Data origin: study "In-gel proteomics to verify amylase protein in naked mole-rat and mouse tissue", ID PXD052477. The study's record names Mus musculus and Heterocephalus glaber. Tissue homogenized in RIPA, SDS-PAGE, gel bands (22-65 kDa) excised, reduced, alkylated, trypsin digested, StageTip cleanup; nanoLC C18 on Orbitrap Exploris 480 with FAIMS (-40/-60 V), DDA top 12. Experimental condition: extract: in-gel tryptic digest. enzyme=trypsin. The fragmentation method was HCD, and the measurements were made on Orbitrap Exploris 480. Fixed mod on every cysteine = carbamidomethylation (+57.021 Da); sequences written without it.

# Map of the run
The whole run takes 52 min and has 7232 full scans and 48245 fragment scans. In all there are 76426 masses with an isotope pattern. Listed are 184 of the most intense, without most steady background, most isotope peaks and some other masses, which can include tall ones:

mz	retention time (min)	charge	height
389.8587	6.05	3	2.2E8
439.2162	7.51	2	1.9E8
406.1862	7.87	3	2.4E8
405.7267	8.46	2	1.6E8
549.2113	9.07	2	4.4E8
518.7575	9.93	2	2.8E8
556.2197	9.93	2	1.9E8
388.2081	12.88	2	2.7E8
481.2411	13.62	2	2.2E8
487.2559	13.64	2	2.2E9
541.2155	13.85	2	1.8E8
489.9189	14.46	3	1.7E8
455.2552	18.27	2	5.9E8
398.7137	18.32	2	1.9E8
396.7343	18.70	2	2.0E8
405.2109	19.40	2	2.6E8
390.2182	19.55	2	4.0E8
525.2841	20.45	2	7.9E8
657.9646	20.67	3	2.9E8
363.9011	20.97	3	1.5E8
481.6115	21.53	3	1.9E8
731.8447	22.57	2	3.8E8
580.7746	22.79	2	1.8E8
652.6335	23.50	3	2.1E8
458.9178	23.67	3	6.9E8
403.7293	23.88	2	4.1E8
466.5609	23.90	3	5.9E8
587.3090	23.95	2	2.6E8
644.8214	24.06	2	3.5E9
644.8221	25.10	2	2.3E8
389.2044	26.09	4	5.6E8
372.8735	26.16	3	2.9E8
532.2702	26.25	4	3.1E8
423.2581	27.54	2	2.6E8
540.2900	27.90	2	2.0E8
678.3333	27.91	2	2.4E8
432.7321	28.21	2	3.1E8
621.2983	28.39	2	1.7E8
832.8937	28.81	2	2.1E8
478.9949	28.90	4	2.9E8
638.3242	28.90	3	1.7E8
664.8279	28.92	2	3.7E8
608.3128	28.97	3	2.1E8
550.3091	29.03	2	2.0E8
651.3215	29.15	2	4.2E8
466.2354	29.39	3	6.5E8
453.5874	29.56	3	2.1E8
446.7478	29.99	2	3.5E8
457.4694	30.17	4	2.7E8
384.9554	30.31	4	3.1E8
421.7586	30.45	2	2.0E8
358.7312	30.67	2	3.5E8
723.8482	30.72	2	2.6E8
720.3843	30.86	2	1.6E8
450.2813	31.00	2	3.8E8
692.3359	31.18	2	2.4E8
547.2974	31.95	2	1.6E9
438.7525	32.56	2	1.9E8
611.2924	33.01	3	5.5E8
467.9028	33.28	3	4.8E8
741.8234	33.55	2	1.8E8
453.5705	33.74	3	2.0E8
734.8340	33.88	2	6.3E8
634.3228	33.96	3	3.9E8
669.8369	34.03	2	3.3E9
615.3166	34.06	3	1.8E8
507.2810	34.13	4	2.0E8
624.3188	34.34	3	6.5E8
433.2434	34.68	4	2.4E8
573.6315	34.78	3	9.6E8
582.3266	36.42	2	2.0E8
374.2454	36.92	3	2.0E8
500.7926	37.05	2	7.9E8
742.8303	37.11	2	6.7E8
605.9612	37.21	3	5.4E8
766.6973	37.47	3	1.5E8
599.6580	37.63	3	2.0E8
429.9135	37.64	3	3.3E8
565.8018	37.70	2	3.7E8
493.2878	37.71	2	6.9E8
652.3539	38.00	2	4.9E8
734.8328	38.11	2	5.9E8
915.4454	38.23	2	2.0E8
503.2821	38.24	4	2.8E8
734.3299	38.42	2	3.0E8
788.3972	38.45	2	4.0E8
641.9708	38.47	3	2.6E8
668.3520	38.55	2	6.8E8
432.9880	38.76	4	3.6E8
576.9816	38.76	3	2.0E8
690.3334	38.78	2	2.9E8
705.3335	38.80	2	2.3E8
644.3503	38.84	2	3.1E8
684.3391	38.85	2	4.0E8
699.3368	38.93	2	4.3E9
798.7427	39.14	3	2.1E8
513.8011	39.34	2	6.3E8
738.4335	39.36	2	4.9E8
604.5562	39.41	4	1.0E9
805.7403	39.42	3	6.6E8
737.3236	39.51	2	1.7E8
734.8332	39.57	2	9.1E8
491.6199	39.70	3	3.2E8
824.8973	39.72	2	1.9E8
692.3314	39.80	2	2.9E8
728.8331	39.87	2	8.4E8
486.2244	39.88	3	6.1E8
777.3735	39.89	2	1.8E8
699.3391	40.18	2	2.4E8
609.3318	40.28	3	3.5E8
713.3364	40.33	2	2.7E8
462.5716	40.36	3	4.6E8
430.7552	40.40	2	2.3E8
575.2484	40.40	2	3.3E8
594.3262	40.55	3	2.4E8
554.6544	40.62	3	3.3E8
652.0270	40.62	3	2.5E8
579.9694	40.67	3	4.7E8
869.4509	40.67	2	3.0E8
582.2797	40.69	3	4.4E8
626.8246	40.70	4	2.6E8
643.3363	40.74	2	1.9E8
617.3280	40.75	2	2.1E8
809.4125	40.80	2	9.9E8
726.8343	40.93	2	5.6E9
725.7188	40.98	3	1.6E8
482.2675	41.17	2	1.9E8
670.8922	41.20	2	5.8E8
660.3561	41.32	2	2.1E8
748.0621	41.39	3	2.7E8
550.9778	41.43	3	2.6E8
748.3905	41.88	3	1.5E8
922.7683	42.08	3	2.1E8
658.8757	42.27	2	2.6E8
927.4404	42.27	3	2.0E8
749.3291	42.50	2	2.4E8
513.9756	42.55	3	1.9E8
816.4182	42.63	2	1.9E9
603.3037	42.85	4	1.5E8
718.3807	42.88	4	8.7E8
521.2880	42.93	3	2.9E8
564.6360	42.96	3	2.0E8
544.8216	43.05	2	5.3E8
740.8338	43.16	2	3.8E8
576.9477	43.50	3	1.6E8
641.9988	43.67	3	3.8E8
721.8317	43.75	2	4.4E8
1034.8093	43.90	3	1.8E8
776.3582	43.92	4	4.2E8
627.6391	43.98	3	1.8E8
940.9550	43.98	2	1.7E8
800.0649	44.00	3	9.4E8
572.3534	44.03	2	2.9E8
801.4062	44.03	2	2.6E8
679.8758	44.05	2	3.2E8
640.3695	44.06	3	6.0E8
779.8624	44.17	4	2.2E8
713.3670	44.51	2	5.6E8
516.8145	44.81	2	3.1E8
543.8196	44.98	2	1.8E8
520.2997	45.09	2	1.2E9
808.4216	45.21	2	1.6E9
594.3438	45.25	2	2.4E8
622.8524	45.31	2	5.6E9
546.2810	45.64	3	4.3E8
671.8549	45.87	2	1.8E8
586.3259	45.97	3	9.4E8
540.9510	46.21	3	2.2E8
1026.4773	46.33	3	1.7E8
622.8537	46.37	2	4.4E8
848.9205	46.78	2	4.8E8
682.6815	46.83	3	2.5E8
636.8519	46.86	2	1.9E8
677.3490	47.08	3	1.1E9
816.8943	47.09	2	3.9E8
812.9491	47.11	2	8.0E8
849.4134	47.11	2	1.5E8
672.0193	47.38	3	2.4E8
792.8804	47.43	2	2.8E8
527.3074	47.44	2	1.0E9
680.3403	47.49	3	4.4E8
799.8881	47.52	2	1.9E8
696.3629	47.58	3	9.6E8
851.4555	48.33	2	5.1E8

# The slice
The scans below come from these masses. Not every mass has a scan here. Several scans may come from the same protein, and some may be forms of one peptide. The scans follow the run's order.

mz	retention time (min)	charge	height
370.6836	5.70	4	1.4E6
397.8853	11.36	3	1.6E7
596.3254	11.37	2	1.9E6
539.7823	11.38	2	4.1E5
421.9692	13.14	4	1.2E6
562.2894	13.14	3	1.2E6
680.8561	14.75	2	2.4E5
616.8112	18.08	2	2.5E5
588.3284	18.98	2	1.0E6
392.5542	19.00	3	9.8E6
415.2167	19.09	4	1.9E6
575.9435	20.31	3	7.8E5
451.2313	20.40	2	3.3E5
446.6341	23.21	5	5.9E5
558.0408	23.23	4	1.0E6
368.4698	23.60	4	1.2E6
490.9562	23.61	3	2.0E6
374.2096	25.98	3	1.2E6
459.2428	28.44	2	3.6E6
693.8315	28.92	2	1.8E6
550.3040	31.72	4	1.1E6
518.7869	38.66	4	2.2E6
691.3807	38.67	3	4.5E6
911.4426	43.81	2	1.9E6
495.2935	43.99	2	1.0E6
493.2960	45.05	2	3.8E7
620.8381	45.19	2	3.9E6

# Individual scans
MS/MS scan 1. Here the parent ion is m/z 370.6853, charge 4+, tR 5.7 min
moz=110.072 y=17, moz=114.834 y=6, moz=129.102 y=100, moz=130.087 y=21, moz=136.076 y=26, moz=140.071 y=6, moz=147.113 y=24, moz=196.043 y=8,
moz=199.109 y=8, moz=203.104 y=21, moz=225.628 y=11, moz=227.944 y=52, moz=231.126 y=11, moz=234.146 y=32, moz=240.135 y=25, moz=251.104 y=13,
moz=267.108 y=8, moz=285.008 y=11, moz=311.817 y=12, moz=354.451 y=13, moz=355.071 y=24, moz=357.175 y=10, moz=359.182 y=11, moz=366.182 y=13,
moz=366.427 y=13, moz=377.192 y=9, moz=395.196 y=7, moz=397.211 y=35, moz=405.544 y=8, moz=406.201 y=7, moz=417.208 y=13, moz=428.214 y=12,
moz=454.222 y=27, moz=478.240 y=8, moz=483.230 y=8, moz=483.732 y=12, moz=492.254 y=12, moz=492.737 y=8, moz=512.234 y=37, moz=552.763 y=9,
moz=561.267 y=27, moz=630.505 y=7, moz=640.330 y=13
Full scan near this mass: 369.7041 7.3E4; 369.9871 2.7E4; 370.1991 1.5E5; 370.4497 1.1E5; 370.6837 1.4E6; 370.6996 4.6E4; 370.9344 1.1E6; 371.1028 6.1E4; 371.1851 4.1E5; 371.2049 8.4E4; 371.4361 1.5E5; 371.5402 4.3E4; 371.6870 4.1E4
ID: TEKHESQKDYSK
Reliability: 90%
Source protein: Src substrate cortactin (Cttn, Q60598, Mus musculus)
Peak annotations: 110.072 Imm-H | 129.102 y1-H2O | 130.087 y1-NH3 | 136.076 Imm-Y | 147.113 y1 | 199.109 y3^2+ | 203.104 a2 | 234.146 y2 | 251.104 int(YS) | 267.108 int(HE) | 366.182 p-H2O^4+ | 366.427 p-NH3^4+ | 397.211 y3 | 417.208 y10^3+ | 428.214 y7^2+ | 478.240 b4-H2O | 483.732 y8-H2O^2+ | 492.737 y8^2+ | 512.234 y4 | 561.267 y9^2+ | 640.330 y5

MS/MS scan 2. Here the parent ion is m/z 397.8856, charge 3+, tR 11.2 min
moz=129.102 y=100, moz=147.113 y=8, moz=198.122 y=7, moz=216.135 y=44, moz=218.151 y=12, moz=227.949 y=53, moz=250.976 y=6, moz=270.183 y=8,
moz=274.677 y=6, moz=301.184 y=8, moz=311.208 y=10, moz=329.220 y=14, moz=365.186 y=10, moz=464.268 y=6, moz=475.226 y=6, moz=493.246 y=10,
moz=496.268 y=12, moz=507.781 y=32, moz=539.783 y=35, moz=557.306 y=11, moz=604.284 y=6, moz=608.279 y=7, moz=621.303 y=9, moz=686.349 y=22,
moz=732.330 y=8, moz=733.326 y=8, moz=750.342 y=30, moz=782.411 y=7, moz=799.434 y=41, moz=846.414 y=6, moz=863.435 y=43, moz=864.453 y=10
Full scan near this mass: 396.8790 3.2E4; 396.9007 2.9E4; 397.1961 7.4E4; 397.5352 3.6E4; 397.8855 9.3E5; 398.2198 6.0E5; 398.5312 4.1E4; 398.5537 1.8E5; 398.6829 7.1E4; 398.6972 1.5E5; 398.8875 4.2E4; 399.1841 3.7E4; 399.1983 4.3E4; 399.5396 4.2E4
ID: ISKLEQQM[+15.9949]AK
Reliability: 99%
Source protein: Coronin (GW7_02143, G5AWZ4, Heterocephalus glaber)
Peak annotations: 129.102 y1-H2O | 147.113 y1 | 218.151 y2 | 311.208 b3-H2O | 329.220 b3 | 365.186 y3 | 464.268 y8-CH4SO^2+ | 493.246 y4 | 496.268 y8^2+ | 507.781 y9-CH4SO^2+ | 539.783 y9^2+ | 557.306 y5-CH4SO | 604.284 y5-NH3 | 621.303 y5 | 686.349 y6-CH4SO | 733.326 y6-NH3 | 750.342 y6 | 799.434 y7-CH4SO | 846.414 y7-NH3 | 863.435 y7

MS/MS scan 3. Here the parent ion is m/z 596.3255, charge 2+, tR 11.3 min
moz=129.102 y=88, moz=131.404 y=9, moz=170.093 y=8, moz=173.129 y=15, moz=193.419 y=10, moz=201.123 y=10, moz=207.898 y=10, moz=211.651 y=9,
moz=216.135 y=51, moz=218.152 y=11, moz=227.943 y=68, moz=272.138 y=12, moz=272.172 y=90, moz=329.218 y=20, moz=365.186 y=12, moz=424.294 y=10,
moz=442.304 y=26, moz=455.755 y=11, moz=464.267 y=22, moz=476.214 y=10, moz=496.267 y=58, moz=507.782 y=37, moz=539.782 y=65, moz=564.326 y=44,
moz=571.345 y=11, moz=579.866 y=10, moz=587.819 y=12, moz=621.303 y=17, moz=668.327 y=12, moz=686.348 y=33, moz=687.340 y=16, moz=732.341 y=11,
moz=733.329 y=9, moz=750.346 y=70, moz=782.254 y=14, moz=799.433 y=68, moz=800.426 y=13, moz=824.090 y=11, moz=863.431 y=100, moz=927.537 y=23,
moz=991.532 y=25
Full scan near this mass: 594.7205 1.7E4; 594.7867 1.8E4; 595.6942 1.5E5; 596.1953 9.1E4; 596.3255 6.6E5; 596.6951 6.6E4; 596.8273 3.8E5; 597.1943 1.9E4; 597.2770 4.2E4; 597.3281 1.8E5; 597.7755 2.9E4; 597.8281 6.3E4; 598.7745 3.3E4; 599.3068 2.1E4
Same neutral mass as scan 2, in a different charge state and at about the same time. Recurring here: scan 2's b3, y2, y3, y5, y6, y7, y8^2+ and y9^2+.
ID: ISKLEQQM[+15.9949]AK
Reliability: 99%
Source protein: Coronin (GW7_02143, G5AWZ4, Heterocephalus glaber)
Peak annotations: 129.102 y1-H2O | 173.129 a2 | 201.123 b2 | 216.135 int(SK) | 218.152 y2 | 329.218 b3 | 365.186 y3 | 424.294 b4-H2O | 442.304 b4 | 464.267 y8-CH4SO^2+ | 476.214 y4-NH3 | 496.267 y8^2+ | 507.782 y9-CH4SO^2+ | 539.782 y9^2+ | 564.326 p-CH4SO^2+ | 571.345 b5 | 587.819 p-NH3^2+ | 621.303 y5 | 686.348 y6-CH4SO | 732.341 y6-H2O | 733.329 y6-NH3 | 750.346 y6 | 799.433 y7-CH4SO | 863.431 y7 | 991.532 y8

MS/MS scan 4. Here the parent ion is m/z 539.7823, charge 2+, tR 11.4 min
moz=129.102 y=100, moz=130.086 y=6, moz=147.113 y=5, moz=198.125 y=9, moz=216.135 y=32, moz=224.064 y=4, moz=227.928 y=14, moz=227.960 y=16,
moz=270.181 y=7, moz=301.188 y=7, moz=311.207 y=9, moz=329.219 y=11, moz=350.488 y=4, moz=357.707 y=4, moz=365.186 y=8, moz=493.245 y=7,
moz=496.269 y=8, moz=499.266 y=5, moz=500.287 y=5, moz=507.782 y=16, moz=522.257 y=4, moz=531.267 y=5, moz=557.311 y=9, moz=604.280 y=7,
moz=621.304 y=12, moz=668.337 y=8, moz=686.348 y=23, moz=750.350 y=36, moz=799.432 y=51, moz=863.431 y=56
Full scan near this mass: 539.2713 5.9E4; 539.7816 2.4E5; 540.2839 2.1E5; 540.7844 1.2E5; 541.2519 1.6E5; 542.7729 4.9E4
Compared with scan 2, the neutral mass is about 113.08 Da lighter. The two peak together, so the shorter may have broken off the longer in the ion source. Shared peaks include scan 2's y1, y3, y4, y5, y6, y7 and y8^2+. Shifted by that mass: that scan's b3 to 216.135 (b2 here).
ID: SKLEQQM[+15.9949]AK
Reliability: 99%
Source protein: Coronin (GW7_02143, G5AWZ4, Heterocephalus glaber)
Peak annotations: 129.102 y1-H2O | 130.086 y1-NH3 | 147.113 y1 | 198.125 b2-H2O | 216.135 b2 | 301.188 y3-CH4SO | 311.207 b3-H2O | 329.219 b3 | 365.186 y3 | 493.245 y4 | 496.269 y8^2+ | 507.782 p-CH4SO^2+ | 531.267 p-NH3^2+ | 604.280 y5-NH3 | 621.304 y5 | 686.348 y6-CH4SO | 750.350 y6 | 799.432 y7-CH4SO | 863.431 y7

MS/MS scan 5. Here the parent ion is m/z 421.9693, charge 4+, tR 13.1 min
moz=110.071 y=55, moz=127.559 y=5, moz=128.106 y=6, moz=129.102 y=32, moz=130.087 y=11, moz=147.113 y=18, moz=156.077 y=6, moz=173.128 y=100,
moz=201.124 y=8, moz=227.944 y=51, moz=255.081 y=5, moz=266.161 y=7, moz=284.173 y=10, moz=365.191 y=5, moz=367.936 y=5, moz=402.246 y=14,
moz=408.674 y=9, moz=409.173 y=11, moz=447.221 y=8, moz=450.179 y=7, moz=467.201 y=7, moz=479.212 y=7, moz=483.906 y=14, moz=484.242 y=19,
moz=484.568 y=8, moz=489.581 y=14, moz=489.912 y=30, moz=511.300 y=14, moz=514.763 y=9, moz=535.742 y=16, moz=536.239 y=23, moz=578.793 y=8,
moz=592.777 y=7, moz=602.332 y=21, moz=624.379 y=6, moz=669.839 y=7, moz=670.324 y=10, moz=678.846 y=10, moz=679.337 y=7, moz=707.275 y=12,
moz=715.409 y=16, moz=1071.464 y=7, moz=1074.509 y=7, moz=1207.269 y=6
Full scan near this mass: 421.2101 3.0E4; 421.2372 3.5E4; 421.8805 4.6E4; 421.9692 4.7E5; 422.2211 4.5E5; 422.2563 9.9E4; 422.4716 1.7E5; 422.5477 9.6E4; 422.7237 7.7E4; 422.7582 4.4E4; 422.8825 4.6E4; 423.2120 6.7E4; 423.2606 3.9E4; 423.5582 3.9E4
ID: TVQGSGHQEHINIHK
Reliability: 90%
Source protein: Src substrate cortactin (Cttn, Q60598, Mus musculus)
Peak annotations: 110.071 Imm-H | 129.102 y1-H2O | 130.087 y1-NH3 | 147.113 y1 | 173.128 a2 | 201.124 b2 | 266.161 y2-H2O | 284.173 y2 | 511.300 y4 | 624.379 y5 | 669.839 y12-H2O^2+ | 678.846 y12^2+

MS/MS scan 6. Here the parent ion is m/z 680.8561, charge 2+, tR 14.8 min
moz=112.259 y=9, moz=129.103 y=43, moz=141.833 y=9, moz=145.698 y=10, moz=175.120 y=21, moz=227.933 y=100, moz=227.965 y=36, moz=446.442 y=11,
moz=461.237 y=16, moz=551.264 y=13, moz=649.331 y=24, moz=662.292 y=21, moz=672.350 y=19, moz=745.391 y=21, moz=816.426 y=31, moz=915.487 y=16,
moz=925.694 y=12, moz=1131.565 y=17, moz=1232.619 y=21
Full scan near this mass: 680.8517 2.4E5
ID: KTTDVAGVQNEAK
Reliability: 98%
Source protein: Coronin (GW7_02143, G5AWZ4, Heterocephalus glaber)
Peak annotations: 129.103 y1-H2O | 461.237 y4 | 672.350 p-NH3^2+ | 745.391 y7 | 816.426 y8 | 915.487 y9 | 1131.565 y11 | 1232.619 y12

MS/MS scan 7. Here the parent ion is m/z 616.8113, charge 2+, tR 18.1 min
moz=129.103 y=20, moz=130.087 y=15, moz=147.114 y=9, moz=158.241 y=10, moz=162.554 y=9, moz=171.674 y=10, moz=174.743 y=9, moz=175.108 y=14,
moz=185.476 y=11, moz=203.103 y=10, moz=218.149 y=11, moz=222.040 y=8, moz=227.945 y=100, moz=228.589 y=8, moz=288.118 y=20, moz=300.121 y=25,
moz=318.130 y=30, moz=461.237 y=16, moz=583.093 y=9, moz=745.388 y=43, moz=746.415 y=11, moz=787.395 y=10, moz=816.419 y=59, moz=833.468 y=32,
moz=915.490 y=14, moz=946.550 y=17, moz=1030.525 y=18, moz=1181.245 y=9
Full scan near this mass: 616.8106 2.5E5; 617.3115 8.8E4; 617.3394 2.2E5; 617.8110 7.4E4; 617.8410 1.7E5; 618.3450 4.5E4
Against scan 6, the neutral mass is about 128.09 Da lighter. Shared peaks include scan 6's y4, y7, y8 and y9.
ID: TTDVAGVQNEAK
Reliability: 99%
Source protein: Coronin (GW7_02143, G5AWZ4, Heterocephalus glaber)
Peak annotations: 129.103 y1-H2O | 130.087 y1-NH3 | 147.114 y1 | 175.108 a2 | 203.103 b2 | 218.149 y2 | 300.121 b3-H2O | 318.130 b3 | 461.237 y4 | 745.388 y7 | 816.419 y8 | 915.490 y9 | 1030.525 y10

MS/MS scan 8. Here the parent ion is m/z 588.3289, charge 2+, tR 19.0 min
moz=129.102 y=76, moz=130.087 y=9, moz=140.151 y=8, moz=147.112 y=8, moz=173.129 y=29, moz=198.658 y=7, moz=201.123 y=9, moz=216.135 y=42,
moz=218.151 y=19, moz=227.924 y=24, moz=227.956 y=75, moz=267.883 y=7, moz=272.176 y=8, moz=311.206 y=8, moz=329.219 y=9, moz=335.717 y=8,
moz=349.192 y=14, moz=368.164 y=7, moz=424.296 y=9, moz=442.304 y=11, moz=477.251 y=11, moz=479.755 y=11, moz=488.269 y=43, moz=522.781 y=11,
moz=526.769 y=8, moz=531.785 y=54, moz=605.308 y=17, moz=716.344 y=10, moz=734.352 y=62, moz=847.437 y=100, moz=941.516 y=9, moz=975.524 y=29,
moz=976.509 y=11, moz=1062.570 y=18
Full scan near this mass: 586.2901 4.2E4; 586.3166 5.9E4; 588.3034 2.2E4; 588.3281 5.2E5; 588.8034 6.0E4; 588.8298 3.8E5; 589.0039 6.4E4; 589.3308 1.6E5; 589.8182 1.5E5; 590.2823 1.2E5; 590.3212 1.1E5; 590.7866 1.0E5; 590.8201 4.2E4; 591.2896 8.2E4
Relative to scan 2, this peptide measures about 15.99 Da lighter. Shared peaks include scan 2's b3, y1 and y2. Moved by the same mass: scan 2's y3 to 349.192, y4 to 477.251, y5 to 605.308, y6 to 734.352, y7 to 847.437.
ID: ISKLEQQMAK
Reliability: 99%
Source protein: Coronin (GW7_02143, G5AWZ4, Heterocephalus glaber)
Peak annotations: 129.102 y1-H2O | 130.087 y1-NH3 | 147.112 y1 | 173.129 a2 | 201.123 b2 | 216.135 int(SK) | 218.151 y2 | 311.206 b3-H2O | 329.219 b3 | 349.192 y3 | 424.296 b4-H2O | 442.304 b4 | 477.251 y4 | 479.755 b8^2+ | 488.269 y8^2+ | 522.781 y9-H2O^2+ | 531.785 y9^2+ | 605.308 y5 | 716.344 y6-H2O | 734.352 y6 | 847.437 y7 | 975.524 y8 | 1062.570 y9

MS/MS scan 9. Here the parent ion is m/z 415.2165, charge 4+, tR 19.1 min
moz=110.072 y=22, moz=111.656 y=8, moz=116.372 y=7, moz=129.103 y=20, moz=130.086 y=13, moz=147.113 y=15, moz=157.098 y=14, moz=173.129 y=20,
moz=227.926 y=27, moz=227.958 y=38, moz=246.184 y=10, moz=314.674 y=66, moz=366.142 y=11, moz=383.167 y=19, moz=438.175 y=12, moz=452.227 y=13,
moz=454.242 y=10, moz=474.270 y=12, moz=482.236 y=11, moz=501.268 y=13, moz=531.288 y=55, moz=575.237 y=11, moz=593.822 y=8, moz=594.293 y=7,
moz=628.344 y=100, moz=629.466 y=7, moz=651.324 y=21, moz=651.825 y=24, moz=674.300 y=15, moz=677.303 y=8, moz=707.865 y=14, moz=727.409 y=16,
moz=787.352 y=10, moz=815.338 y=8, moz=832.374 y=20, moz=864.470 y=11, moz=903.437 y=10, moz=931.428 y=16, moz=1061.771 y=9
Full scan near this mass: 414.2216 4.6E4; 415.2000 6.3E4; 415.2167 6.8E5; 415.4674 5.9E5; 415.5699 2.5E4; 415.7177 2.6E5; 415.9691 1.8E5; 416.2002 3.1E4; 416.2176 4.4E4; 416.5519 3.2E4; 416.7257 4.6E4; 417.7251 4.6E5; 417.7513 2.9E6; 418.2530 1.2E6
ID: VGSLDNAHHVPGGGNVK
Reliability: 99%
Source protein: Microtubule-associated protein 2 (Map2, P20357, Mus musculus)
Peak annotations: 110.072 Imm-H | 129.103 a2 | 130.086 y1-NH3 | 147.113 y1 | 157.098 b2 | 246.184 y2 | 314.674 y7^2+ | 383.167 int(PGGGN) | 438.175 int(DNAH) | 474.270 y5 | 482.236 int(PGGGNV) | 501.268 y10^2+ | 531.288 y6 | 628.344 y7 | 651.324 y13^2+ | 651.825 y13^2+ iso1 | 707.865 y14^2+ | 727.409 y8 | 864.470 y9 | 931.428 b9

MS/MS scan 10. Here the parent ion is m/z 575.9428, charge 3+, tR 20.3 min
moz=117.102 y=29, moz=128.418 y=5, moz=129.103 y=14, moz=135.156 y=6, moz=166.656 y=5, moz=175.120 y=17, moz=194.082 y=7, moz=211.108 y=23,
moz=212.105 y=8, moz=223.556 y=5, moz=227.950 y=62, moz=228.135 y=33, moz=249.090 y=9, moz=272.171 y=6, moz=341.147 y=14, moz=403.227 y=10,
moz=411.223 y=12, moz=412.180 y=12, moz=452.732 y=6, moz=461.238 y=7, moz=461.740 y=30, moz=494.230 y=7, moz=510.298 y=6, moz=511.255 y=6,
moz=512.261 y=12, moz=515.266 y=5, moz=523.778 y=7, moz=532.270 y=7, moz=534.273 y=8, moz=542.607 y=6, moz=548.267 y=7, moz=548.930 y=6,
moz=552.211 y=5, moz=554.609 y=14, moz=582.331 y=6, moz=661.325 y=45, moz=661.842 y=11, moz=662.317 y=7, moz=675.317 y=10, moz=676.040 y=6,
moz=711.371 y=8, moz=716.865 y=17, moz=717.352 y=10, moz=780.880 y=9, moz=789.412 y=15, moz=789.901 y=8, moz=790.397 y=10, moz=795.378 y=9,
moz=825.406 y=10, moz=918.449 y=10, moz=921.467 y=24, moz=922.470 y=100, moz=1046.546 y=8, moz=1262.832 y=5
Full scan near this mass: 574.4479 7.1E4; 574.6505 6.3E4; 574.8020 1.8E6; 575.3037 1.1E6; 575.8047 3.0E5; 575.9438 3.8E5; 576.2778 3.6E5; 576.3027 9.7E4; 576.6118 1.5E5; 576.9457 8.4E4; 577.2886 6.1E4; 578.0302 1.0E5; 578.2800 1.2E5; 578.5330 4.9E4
ID: M[+15.9949]EQFQKEKEELDR
Reliability: 99%
Source protein: Hsp90 co-chaperone Cdc37 (Cdc37, Q61081, Mus musculus)
Peak annotations: 175.120 y1 | 249.090 a2 | 341.147 b3-CH4SO | 403.227 y3 | 515.266 y8-NH3^2+ | 523.778 y8^2+ | 532.270 y4 | 552.211 b4 | 554.609 p-CH4SO^3+ | 661.325 y5 | 716.865 y11-NH3^2+ | 780.880 y12-H2O^2+ | 789.412 y6 | 789.901 y12^2+ | 790.397 y12^2+ iso1 | 918.449 y7 | 1046.546 y8

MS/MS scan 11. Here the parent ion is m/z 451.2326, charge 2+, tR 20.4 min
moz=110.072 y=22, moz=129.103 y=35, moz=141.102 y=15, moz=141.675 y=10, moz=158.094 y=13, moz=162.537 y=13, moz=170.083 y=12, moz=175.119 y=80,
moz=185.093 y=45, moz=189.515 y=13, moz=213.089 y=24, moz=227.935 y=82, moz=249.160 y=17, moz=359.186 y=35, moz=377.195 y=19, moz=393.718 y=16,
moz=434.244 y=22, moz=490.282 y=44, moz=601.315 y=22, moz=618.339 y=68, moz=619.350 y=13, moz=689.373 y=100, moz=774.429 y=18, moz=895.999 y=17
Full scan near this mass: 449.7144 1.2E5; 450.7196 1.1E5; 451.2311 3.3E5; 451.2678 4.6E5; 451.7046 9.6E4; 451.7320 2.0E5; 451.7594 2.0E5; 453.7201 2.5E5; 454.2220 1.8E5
ID: no peptide assigned

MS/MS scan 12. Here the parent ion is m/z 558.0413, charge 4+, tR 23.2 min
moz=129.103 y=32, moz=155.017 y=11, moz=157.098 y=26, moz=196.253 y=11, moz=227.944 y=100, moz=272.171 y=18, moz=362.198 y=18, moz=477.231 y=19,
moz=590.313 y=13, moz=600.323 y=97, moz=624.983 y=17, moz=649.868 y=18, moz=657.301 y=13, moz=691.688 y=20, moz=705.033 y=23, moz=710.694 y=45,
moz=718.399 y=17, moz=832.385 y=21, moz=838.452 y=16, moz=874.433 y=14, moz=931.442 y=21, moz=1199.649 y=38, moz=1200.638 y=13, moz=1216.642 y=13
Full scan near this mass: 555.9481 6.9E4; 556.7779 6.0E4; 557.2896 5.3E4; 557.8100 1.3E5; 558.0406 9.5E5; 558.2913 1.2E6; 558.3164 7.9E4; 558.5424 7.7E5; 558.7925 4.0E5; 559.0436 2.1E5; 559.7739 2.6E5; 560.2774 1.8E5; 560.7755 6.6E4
Compared with scan 9, this peptide measures about 571.30 Da heavier. Shared peaks include that scan's b2 and b9. Shifted by that mass, divided by the ion's charge: scan 9's y1 to 718.399 (y6 here), y7 to 1199.649 (y12 here), y7^2+ to 600.323 (y12^2+ here).
ID: VGSLDNAHHVPGGGNVKIDSQK
Reliability: 90%
Source protein: Microtubule-associated protein 2 (Map2, P20357, Mus musculus)
Peak annotations: 129.103 a2 | 157.098 b2 | 362.198 y3 | 477.231 y4 | 590.313 y5 | 600.323 y12^2+ | 624.983 y18^3+ | 649.868 y13^2+ | 691.688 y20^3+ | 710.694 y21^3+ | 718.399 y6 | 931.442 b9 | 1199.649 y12

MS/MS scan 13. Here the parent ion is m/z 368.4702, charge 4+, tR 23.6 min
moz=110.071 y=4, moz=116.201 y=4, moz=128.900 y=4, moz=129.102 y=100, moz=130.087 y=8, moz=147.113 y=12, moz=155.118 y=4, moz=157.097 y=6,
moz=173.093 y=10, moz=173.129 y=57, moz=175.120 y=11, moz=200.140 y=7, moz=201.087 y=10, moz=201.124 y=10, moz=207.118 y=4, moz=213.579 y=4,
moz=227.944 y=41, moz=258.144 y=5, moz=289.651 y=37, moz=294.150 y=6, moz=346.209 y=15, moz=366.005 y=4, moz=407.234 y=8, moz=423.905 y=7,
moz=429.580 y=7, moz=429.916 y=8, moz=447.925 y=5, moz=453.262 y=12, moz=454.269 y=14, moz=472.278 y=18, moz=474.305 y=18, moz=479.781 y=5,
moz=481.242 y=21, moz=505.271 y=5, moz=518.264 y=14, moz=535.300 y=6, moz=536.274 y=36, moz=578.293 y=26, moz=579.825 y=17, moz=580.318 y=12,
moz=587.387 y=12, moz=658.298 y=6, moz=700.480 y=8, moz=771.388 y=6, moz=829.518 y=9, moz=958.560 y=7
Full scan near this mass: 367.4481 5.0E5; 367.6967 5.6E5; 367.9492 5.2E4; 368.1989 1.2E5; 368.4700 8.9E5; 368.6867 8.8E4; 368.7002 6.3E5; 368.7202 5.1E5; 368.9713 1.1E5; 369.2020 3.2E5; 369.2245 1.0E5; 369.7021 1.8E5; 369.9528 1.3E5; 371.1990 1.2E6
ID: IAKAEEELIKAQK
Reliability: 99%
Source protein: Myc box-dependent-interacting protein 1 isoform X3 (Bin1, A0AAX6TKV9, Heterocephalus glaber)
Peak annotations: 129.102 y1-H2O | 130.087 y1-NH3 | 147.113 y1 | 258.144 y2-NH3 | 346.209 y3 | 429.580 y11^3+ | 429.916 y11^3+ iso1 | 453.262 y12^3+ | 474.305 y4 | 479.781 y8^2+ | 535.300 y9-H2O^2+ | 579.825 y10^2+ | 587.387 y5 | 700.480 y6 | 771.388 b7 | 829.518 y7 | 958.560 y8

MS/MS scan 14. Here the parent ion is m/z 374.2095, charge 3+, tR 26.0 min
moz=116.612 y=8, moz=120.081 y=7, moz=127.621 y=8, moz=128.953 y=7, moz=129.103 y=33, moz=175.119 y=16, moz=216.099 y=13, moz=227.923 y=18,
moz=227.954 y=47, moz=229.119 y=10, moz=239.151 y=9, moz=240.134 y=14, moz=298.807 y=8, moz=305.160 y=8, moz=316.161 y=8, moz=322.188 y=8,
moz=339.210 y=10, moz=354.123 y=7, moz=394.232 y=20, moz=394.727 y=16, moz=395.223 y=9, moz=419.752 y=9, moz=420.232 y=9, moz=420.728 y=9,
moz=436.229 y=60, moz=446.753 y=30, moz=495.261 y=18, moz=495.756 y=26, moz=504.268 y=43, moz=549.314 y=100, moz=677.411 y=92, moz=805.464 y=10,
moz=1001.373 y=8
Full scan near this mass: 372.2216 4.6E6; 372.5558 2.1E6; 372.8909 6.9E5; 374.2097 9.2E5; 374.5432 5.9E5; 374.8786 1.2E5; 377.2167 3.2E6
ID: IDSQKLNFR
Reliability: 99%
Source protein: Microtubule-associated protein 2 (Map2, P20357, Mus musculus)
Peak annotations: 120.081 Imm-F | 175.119 y1 | 216.099 int(SQ) | 229.119 b2 | 305.160 y2-NH3 | 322.188 y2 | 339.210 y5^2+ | 394.727 y6-NH3^2+ | 436.229 y3 | 446.753 y7^2+ | 495.261 y8-H2O^2+ | 495.756 y8-NH3^2+ | 504.268 y8^2+ | 549.314 y4 | 677.411 y5 | 805.464 y6

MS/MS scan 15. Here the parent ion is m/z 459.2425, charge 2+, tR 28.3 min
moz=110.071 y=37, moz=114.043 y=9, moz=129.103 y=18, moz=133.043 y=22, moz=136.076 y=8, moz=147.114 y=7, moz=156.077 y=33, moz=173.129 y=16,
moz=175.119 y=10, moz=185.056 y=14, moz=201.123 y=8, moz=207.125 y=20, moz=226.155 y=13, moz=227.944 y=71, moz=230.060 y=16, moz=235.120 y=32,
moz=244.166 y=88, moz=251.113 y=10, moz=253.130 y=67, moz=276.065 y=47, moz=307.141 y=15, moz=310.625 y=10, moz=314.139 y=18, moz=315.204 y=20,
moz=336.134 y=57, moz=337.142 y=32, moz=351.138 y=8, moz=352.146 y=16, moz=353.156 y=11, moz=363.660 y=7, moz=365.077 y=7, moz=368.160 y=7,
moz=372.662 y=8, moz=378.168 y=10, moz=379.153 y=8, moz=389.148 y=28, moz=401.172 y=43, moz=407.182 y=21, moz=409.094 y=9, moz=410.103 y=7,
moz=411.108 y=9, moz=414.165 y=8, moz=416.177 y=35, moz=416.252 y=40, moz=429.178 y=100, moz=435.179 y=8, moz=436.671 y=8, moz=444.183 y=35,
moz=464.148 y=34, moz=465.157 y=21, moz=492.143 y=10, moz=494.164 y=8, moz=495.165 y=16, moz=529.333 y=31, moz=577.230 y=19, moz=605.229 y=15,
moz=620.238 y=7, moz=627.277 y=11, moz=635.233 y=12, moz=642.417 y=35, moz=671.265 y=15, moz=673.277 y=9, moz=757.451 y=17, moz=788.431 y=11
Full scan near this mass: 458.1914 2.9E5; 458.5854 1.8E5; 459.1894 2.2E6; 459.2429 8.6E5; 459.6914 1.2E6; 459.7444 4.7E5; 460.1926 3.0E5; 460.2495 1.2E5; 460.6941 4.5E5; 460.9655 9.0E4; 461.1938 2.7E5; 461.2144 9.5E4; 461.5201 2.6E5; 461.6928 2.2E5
ID: CDLITAPK
Reliability: 99%
Source protein: Coronin (GW7_02143, G5AWZ4, Heterocephalus glaber)
Peak annotations: 129.103 y1-H2O | 133.043 a1 | 147.114 y1 | 226.155 y2-H2O | 244.166 y2 | 276.065 b2 | 315.204 y3 | 389.148 b3 | 416.252 y4 | 529.333 y5 | 642.417 y6 | 757.451 y7

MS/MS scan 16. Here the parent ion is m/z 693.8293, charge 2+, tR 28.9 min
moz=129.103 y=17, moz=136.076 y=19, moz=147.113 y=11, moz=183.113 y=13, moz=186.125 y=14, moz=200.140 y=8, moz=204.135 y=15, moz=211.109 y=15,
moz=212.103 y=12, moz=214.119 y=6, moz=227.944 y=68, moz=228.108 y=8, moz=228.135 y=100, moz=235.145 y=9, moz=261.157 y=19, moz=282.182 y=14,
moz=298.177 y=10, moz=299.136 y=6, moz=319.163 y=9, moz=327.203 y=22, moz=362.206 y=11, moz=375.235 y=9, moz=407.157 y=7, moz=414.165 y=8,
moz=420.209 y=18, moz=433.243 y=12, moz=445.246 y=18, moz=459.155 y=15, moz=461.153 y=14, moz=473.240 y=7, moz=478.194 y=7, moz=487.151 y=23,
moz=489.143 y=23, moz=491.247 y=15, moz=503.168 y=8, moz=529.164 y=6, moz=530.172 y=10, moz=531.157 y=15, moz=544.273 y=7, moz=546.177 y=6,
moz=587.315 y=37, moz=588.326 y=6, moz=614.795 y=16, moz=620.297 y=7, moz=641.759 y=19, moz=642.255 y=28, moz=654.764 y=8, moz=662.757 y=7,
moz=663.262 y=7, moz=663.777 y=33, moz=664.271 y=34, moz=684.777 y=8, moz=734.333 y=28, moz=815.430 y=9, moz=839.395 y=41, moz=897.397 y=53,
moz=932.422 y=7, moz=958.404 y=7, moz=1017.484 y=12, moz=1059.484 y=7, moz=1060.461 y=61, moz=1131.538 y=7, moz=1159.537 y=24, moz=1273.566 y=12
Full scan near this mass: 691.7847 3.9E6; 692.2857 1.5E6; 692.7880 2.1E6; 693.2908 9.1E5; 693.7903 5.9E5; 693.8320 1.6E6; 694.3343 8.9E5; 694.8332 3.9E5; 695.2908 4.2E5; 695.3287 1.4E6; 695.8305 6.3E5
ID: ASPNSDLDPDLSR
Reliability: 99%
Source protein: 2-(3-amino-3-carboxypropyl)histidine synthase subunit 2 (Dph2, G5AQF1, Heterocephalus glaber)
Peak annotations: 228.135 a3 | 299.136 int(SPN) | 375.235 y3 | 414.165 int(PNSD) | 473.240 y4-NH3 | 587.315 y5 | 614.795 y11^2+ | 815.430 y7 | 897.397 b9 | 1017.484 y9 | 1131.538 y10

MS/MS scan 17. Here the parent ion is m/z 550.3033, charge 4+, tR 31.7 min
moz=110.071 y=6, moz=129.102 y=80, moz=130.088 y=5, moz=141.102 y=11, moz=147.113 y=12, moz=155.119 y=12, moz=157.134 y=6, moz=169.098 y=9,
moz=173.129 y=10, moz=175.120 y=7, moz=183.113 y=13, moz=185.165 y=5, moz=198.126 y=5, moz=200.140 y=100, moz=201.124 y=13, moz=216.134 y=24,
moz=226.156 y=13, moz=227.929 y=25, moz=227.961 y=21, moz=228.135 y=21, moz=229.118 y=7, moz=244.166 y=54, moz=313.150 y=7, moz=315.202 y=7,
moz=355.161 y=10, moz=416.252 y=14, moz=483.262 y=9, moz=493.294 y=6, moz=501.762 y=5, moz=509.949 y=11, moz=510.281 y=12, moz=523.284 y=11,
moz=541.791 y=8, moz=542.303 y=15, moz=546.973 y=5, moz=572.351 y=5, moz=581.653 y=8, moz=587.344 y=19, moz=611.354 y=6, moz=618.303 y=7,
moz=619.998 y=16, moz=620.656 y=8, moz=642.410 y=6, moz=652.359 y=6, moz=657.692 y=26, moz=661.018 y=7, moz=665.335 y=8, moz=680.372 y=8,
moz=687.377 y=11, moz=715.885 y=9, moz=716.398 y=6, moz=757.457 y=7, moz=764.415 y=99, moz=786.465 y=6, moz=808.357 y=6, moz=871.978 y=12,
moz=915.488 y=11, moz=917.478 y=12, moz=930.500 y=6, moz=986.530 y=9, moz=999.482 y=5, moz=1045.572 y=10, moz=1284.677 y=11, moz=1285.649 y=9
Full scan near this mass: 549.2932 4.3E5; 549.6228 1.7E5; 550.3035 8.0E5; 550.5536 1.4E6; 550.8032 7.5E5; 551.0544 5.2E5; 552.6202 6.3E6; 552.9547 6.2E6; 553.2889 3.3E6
Compared with scan 15, this peptide measures about 1280.71 Da heavier. The peaks in common include that scan's y1, y2, y3 and y4.
ID: NILDSKPAAN[+0.9840]KKCDLITAPK
Reliability: 98%
Source protein: Coronin (GW7_02143, G5AWZ4, Heterocephalus glaber)
Peak annotations: 129.102 y1-H2O | 130.088 y1-NH3 | 141.102 int(PA-CO) | 147.113 y1 | 169.098 int(PA) | 198.126 int(SK-H2O) | 200.140 a2 | 201.124 int(LD-CO) | 216.134 int(SK) | 226.156 y2-H2O | 228.135 b2 | 229.118 int(LD) | 244.166 y2 | 315.202 y3 | 355.161 int(PAAN[+0.9840]) | 416.252 y4 | 509.949 y14^3+ | 510.281 y14^3+ iso1 | 523.284 y9^2+ | 581.653 y16^3+ | 587.344 y10^2+ | 611.354 int(PAAN[+0.9840]KK) | 619.998 y17^3+ | 657.692 y18^3+ | 680.372 y12^2+ | 715.885 y13^2+ | 764.415 y14^2+ | 871.978 y16^2+ | 917.478 y8 | 1045.572 y9

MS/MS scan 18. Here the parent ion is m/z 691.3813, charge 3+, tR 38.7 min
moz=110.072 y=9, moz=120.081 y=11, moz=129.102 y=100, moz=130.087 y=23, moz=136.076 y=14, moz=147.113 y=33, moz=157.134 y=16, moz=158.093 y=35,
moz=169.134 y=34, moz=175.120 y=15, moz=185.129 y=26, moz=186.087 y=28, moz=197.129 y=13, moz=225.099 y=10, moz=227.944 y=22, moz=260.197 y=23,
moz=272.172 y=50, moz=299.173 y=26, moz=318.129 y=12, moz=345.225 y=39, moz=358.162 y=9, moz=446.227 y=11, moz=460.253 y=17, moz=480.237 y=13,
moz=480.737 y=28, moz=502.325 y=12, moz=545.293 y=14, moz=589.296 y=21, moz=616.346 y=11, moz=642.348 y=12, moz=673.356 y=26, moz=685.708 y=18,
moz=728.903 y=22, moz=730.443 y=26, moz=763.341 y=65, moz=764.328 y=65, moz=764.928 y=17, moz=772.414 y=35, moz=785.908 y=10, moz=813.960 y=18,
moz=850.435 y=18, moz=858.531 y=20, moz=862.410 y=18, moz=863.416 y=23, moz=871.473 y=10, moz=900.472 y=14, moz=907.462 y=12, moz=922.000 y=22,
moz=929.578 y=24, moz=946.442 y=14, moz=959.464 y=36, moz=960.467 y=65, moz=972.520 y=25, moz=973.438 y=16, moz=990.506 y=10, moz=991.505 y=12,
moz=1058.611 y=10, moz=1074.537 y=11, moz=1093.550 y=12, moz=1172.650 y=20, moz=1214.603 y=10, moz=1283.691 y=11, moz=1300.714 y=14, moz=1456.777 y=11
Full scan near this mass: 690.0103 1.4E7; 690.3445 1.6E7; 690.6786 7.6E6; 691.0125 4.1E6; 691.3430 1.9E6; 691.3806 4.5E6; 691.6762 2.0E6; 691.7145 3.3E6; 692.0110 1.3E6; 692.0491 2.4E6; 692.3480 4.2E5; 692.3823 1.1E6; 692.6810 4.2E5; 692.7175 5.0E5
ID: KTTDVAGVQNEAKLDEILK
Reliability: 99%
Source protein: Coronin (GW7_02143, G5AWZ4, Heterocephalus glaber)
Peak annotations: 129.102 y1-H2O | 130.087 y1-NH3 | 147.113 y1 | 260.197 y2 | 318.129 int(TTD) | 358.162 int(LDE) | 446.227 b4 | 502.325 y4 | 545.293 b5 | 642.348 y11-NH3^2+ | 673.356 b7 | 685.708 p-NH3^3+ | 728.903 y13^2+ | 730.443 y6 | 772.414 b8 | 785.908 b15^2+ | 813.960 y15^2+ | 850.435 b16^2+ | 858.531 y7 | 871.473 y16^2+ | 900.472 b9 | 922.000 y17^2+ | 929.578 y8 | 972.520 y18^2+ | 1058.611 y9 | 1172.650 y10 | 1214.603 b12 | 1283.691 y11-NH3 | 1300.714 y11

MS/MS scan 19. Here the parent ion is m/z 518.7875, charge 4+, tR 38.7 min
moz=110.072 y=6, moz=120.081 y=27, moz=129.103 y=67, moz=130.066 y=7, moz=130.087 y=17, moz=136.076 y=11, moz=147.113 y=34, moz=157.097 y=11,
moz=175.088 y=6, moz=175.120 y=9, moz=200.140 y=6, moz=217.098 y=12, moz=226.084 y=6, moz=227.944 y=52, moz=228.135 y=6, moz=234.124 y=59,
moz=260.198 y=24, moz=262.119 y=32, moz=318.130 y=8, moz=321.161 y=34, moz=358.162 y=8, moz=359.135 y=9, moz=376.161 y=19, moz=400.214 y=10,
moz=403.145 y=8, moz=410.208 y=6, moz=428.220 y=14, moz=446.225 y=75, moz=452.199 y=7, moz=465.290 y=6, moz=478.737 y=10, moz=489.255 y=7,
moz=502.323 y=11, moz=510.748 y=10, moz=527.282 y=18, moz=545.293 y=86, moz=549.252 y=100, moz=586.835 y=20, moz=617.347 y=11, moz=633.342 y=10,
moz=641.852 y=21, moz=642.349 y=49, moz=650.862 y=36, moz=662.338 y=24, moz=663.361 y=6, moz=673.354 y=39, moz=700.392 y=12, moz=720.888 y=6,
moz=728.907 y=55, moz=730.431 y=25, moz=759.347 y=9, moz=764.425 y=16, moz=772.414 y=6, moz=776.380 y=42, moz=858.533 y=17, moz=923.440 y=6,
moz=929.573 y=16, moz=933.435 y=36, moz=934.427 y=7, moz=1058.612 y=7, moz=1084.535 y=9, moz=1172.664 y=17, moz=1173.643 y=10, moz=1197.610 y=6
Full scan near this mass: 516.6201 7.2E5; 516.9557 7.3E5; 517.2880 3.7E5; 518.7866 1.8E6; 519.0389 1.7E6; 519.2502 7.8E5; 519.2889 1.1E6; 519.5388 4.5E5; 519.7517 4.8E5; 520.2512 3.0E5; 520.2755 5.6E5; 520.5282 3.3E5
Same neutral mass as scan 18, in a different charge state and at about the same time. Shared peaks include scan 18's y2, y4, y6, y7, y8, y9, y10 and y13^2+.
ID: KTTDVAGVQNEAKLDEILK
Reliability: 99%
Source protein: Coronin (GW7_02143, G5AWZ4, Heterocephalus glaber)
Peak annotations: 129.103 y1-H2O | 130.087 y1-NH3 | 147.113 y1 | 157.097 b3-H2O^2+ | 200.140 int(AK) | 228.135 int(VQ) | 260.198 y2 | 318.130 int(TTD) | 358.162 int(LDE) | 428.220 b4-H2O | 446.225 b4 | 465.290 y8^2+ | 502.323 y4 | 527.282 b5-H2O | 545.293 b5 | 586.835 y10^2+ | 617.347 y5 | 641.852 y11-H2O^2+ | 642.349 y11-NH3^2+ | 650.862 y11^2+ | 673.354 b7 | 700.392 y12^2+ | 728.907 y13^2+ | 730.431 y6 | 764.425 y14^2+ | 772.414 b8 | 858.533 y7 | 929.573 y8 | 1058.612 y9 | 1172.664 y10

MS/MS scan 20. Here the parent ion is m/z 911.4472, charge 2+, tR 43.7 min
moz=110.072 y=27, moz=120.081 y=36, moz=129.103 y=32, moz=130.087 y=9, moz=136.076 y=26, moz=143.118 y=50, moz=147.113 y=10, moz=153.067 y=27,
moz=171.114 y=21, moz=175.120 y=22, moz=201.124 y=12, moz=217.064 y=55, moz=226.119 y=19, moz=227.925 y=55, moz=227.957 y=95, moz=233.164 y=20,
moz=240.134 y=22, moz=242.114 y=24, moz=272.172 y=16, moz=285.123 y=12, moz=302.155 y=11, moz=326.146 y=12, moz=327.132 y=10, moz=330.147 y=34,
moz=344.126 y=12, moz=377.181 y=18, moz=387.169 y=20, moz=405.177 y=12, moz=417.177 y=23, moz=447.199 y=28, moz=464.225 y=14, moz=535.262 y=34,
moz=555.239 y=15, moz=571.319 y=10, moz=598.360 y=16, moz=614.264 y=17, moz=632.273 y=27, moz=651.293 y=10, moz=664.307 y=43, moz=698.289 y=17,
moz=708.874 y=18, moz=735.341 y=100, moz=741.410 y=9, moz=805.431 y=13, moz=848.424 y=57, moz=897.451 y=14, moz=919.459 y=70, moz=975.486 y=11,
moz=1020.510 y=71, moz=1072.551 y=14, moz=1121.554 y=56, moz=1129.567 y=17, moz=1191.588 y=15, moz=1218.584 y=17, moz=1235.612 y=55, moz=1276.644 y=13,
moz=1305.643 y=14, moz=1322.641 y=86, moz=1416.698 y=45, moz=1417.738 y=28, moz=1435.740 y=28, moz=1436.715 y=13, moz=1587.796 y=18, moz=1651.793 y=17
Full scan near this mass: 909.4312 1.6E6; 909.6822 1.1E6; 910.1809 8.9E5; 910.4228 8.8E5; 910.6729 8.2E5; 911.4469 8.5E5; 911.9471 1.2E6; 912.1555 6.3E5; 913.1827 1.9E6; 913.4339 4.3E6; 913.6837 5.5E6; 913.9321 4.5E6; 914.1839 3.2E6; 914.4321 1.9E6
ID: no reliable match

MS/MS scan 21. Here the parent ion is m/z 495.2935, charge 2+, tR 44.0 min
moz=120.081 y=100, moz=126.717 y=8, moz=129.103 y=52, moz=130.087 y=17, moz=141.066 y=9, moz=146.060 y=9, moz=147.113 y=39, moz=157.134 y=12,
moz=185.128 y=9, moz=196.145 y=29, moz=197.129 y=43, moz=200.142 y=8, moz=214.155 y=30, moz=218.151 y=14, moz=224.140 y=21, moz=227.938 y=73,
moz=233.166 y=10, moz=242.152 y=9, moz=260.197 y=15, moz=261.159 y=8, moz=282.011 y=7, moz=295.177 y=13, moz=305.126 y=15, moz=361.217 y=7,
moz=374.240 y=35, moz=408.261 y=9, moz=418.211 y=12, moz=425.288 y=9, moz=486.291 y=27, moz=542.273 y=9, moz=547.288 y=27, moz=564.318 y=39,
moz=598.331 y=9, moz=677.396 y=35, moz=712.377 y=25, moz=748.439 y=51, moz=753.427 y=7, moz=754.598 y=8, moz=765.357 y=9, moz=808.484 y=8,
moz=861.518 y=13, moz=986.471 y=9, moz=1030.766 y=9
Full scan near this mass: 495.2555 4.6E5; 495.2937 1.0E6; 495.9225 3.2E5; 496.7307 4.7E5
ID: QLALW[+3.9949]NLK
Reliability: 90%
Source protein: Coronin (GW7_02143, G5AWZ4, Heterocephalus glaber)
Peak annotations: 129.103 y1-H2O | 130.087 y1-NH3 | 147.113 y1 | 157.134 int(LA-CO) | 185.128 int(LA) | 214.155 a2 | 224.140 b2-H2O | 242.152 b2 | 260.197 y2 | 295.177 b3-H2O | 305.126 int(W[+3.9949]N) | 374.240 y3 | 408.261 b4-H2O | 418.211 int(LW[+3.9949]N) | 486.291 p-H2O^2+ | 547.288 y4-NH3 | 564.318 y4 | 598.331 b5-H2O | 677.396 y5 | 712.377 b6-H2O | 748.439 y6 | 861.518 y7

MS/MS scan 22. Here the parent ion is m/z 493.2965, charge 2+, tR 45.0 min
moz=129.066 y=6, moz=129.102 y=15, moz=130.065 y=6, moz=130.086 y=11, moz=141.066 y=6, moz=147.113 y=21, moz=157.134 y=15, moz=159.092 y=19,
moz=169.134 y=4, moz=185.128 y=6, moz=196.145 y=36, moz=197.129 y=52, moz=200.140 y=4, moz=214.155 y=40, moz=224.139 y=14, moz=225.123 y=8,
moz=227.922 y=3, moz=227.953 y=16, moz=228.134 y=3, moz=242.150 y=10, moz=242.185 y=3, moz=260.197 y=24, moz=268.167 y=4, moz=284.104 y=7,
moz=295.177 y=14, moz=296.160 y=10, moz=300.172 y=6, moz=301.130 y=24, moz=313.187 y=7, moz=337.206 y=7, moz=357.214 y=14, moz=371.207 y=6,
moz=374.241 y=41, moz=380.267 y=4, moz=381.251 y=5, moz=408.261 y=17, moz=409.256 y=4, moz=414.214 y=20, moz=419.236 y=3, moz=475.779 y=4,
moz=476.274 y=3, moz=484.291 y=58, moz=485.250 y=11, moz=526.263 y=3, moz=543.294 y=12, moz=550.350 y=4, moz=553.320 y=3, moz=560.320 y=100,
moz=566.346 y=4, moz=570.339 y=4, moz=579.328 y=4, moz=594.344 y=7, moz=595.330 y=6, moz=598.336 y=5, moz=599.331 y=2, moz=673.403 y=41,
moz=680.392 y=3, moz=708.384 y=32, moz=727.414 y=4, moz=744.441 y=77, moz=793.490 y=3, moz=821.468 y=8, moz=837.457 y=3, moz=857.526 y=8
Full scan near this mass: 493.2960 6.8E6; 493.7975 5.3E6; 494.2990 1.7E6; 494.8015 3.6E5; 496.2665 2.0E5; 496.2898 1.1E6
Relative to scan 21, this peptide measures about 3.99 Da lighter. Recurring here: scan 21's b2, y1, y2 and y3. Shifted by that mass: scan 21's y4 to 560.320, y5 to 673.403, y6 to 744.441, y7 to 857.526.
ID: QLALWNLK
Reliability: 99%
Source protein: Coronin (GW7_02143, G5AWZ4, Heterocephalus glaber)
Peak annotations: 129.102 y1-H2O | 130.086 y1-NH3 | 147.113 y1 | 157.134 int(LA-CO) | 159.092 Imm-W | 185.128 int(LA) | 200.140 int(NL-CO) | 214.155 a2 | 224.139 b2-H2O | 225.123 b2-NH3 | 228.134 int(NL) | 242.150 b2 | 242.185 y2-H2O | 260.197 y2 | 295.177 b3-H2O | 296.160 b3-NH3 | 300.172 int(LW) | 301.130 int(WN) | 313.187 b3 | 337.206 y5^2+ | 357.214 y3-NH3 | 371.207 int(ALW) | 374.241 y3 | 408.261 b4-H2O | 414.214 int(LWN) | 484.291 p-H2O^2+ | 485.250 int(ALWN) | 543.294 y4-NH3 | 560.320 y4 | 594.344 b5-H2O | 595.330 b5-NH3 | 673.403 y5 | 708.384 b6-H2O | 727.414 y6-NH3 | 744.441 y6 | 821.468 b7-H2O | 857.526 y7

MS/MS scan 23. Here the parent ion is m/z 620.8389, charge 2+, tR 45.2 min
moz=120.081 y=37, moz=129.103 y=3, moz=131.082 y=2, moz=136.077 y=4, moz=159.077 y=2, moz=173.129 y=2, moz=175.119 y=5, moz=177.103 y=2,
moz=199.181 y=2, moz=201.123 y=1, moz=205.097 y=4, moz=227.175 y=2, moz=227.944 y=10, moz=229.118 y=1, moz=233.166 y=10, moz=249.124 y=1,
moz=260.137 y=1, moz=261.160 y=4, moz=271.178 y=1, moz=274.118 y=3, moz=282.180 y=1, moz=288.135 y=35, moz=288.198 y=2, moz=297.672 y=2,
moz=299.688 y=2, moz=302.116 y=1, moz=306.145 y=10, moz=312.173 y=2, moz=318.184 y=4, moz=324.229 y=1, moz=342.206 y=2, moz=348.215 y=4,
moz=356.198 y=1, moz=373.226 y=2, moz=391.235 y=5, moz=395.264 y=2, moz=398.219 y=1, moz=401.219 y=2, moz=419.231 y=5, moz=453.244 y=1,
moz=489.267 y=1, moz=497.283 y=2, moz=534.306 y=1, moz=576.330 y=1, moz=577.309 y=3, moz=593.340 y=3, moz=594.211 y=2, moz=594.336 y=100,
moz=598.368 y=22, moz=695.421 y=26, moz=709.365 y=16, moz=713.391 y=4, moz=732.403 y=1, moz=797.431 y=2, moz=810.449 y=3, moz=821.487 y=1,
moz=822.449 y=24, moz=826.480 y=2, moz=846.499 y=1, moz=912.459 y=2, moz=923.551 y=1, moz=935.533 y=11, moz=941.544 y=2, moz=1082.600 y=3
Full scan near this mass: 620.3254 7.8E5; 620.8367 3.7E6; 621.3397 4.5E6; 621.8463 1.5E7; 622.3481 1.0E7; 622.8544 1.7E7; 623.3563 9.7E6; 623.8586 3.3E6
ID: GTFLSNKW[+31.9898]KK
Reliability: 25%
Alternatives: none of these - 75%
Source protein: Interactor protein for cytohesin exchange factors 1 (Ipcef1, Q5DU31, Mus musculus), if the peptide is right
Peak annotations: 120.081 Imm-F | 129.103 y1-H2O | 131.082 a2 | 159.077 b2 | 288.135 b3-H2O | 306.145 b3 | 391.235 a4 | 401.219 b4-H2O | 419.231 b4 | 822.449 y6 | 935.533 y7 | 1082.600 y8

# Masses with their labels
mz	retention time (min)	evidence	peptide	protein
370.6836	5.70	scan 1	TEKHESQKDYSK	Cttn
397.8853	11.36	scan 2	ISKLEQQM[+15.9949]AK	Coronin (G5AWZ4)
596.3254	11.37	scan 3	ISKLEQQM[+15.9949]AK	Coronin (G5AWZ4)
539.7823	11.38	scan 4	SKLEQQM[+15.9949]AK	Coronin (G5AWZ4)
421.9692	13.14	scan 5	TVQGSGHQEHINIHK	Cttn
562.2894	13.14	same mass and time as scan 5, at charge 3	TVQGSGHQEHINIHK	Cttn
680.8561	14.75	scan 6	KTTDVAGVQNEAK	Coronin (G5AWZ4)
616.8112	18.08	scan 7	TTDVAGVQNEAK	Coronin (G5AWZ4)
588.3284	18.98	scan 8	ISKLEQQMAK	Coronin (G5AWZ4)
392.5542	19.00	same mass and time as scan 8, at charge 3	ISKLEQQMAK	Coronin (G5AWZ4)
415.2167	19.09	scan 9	VGSLDNAHHVPGGGNVK	Map2
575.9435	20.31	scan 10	M[+15.9949]EQFQKEKEELDR	Cdc37
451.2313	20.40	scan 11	unlabelled	-
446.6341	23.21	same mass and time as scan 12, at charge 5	VGSLDNAHHVPGGGNVKIDSQK	Map2
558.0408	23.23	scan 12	VGSLDNAHHVPGGGNVKIDSQK	Map2
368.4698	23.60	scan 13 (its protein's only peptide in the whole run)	IAKAEEELIKAQK	Bin1 (rests on one peptide)
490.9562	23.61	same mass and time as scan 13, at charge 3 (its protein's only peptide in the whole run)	IAKAEEELIKAQK	Bin1 (rests on one peptide)
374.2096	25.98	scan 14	IDSQKLNFR	Map2
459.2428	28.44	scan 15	CDLITAPK	Coronin (G5AWZ4)
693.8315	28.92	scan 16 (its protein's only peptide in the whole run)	ASPNSDLDPDLSR	Dph2 (rests on one peptide)
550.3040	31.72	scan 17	NILDSKPAAN[+0.9840]KKCDLITAPK	Coronin (G5AWZ4)
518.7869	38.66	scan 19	KTTDVAGVQNEAKLDEILK	Coronin (G5AWZ4)
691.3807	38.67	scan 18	KTTDVAGVQNEAKLDEILK	Coronin (G5AWZ4)
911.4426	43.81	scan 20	unlabelled	-
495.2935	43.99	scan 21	QLALW[+3.9949]NLK	Coronin (G5AWZ4)
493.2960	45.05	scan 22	QLALWNLK	Coronin (G5AWZ4)
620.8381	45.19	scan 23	GTFLSNKW[+31.9898]KK (only a guess)	Ipcef1, if the peptide is right

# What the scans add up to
- Scans 1 and 5: 2 peptides of Src substrate cortactin (Cttn, Q60598, Mus musculus). These scans cover residues 43-57 and 182-193 of its 546 residues.
- Scans 2, 3, 4, 6, 7, 8, 15, 17, 18, 19, 21 and 22: 8 peptides of Coronin (GW7_02143, G5AWZ4, Heterocephalus glaber). These scans cover residues 258-265, 422-460 and 476-485 of its 488 residues.
- Scans 9, 12 and 14: 3 peptides of Microtubule-associated protein 2 (Map2, P20357, Mus musculus). These scans cover residues 1741-1766 of its 1828 residues.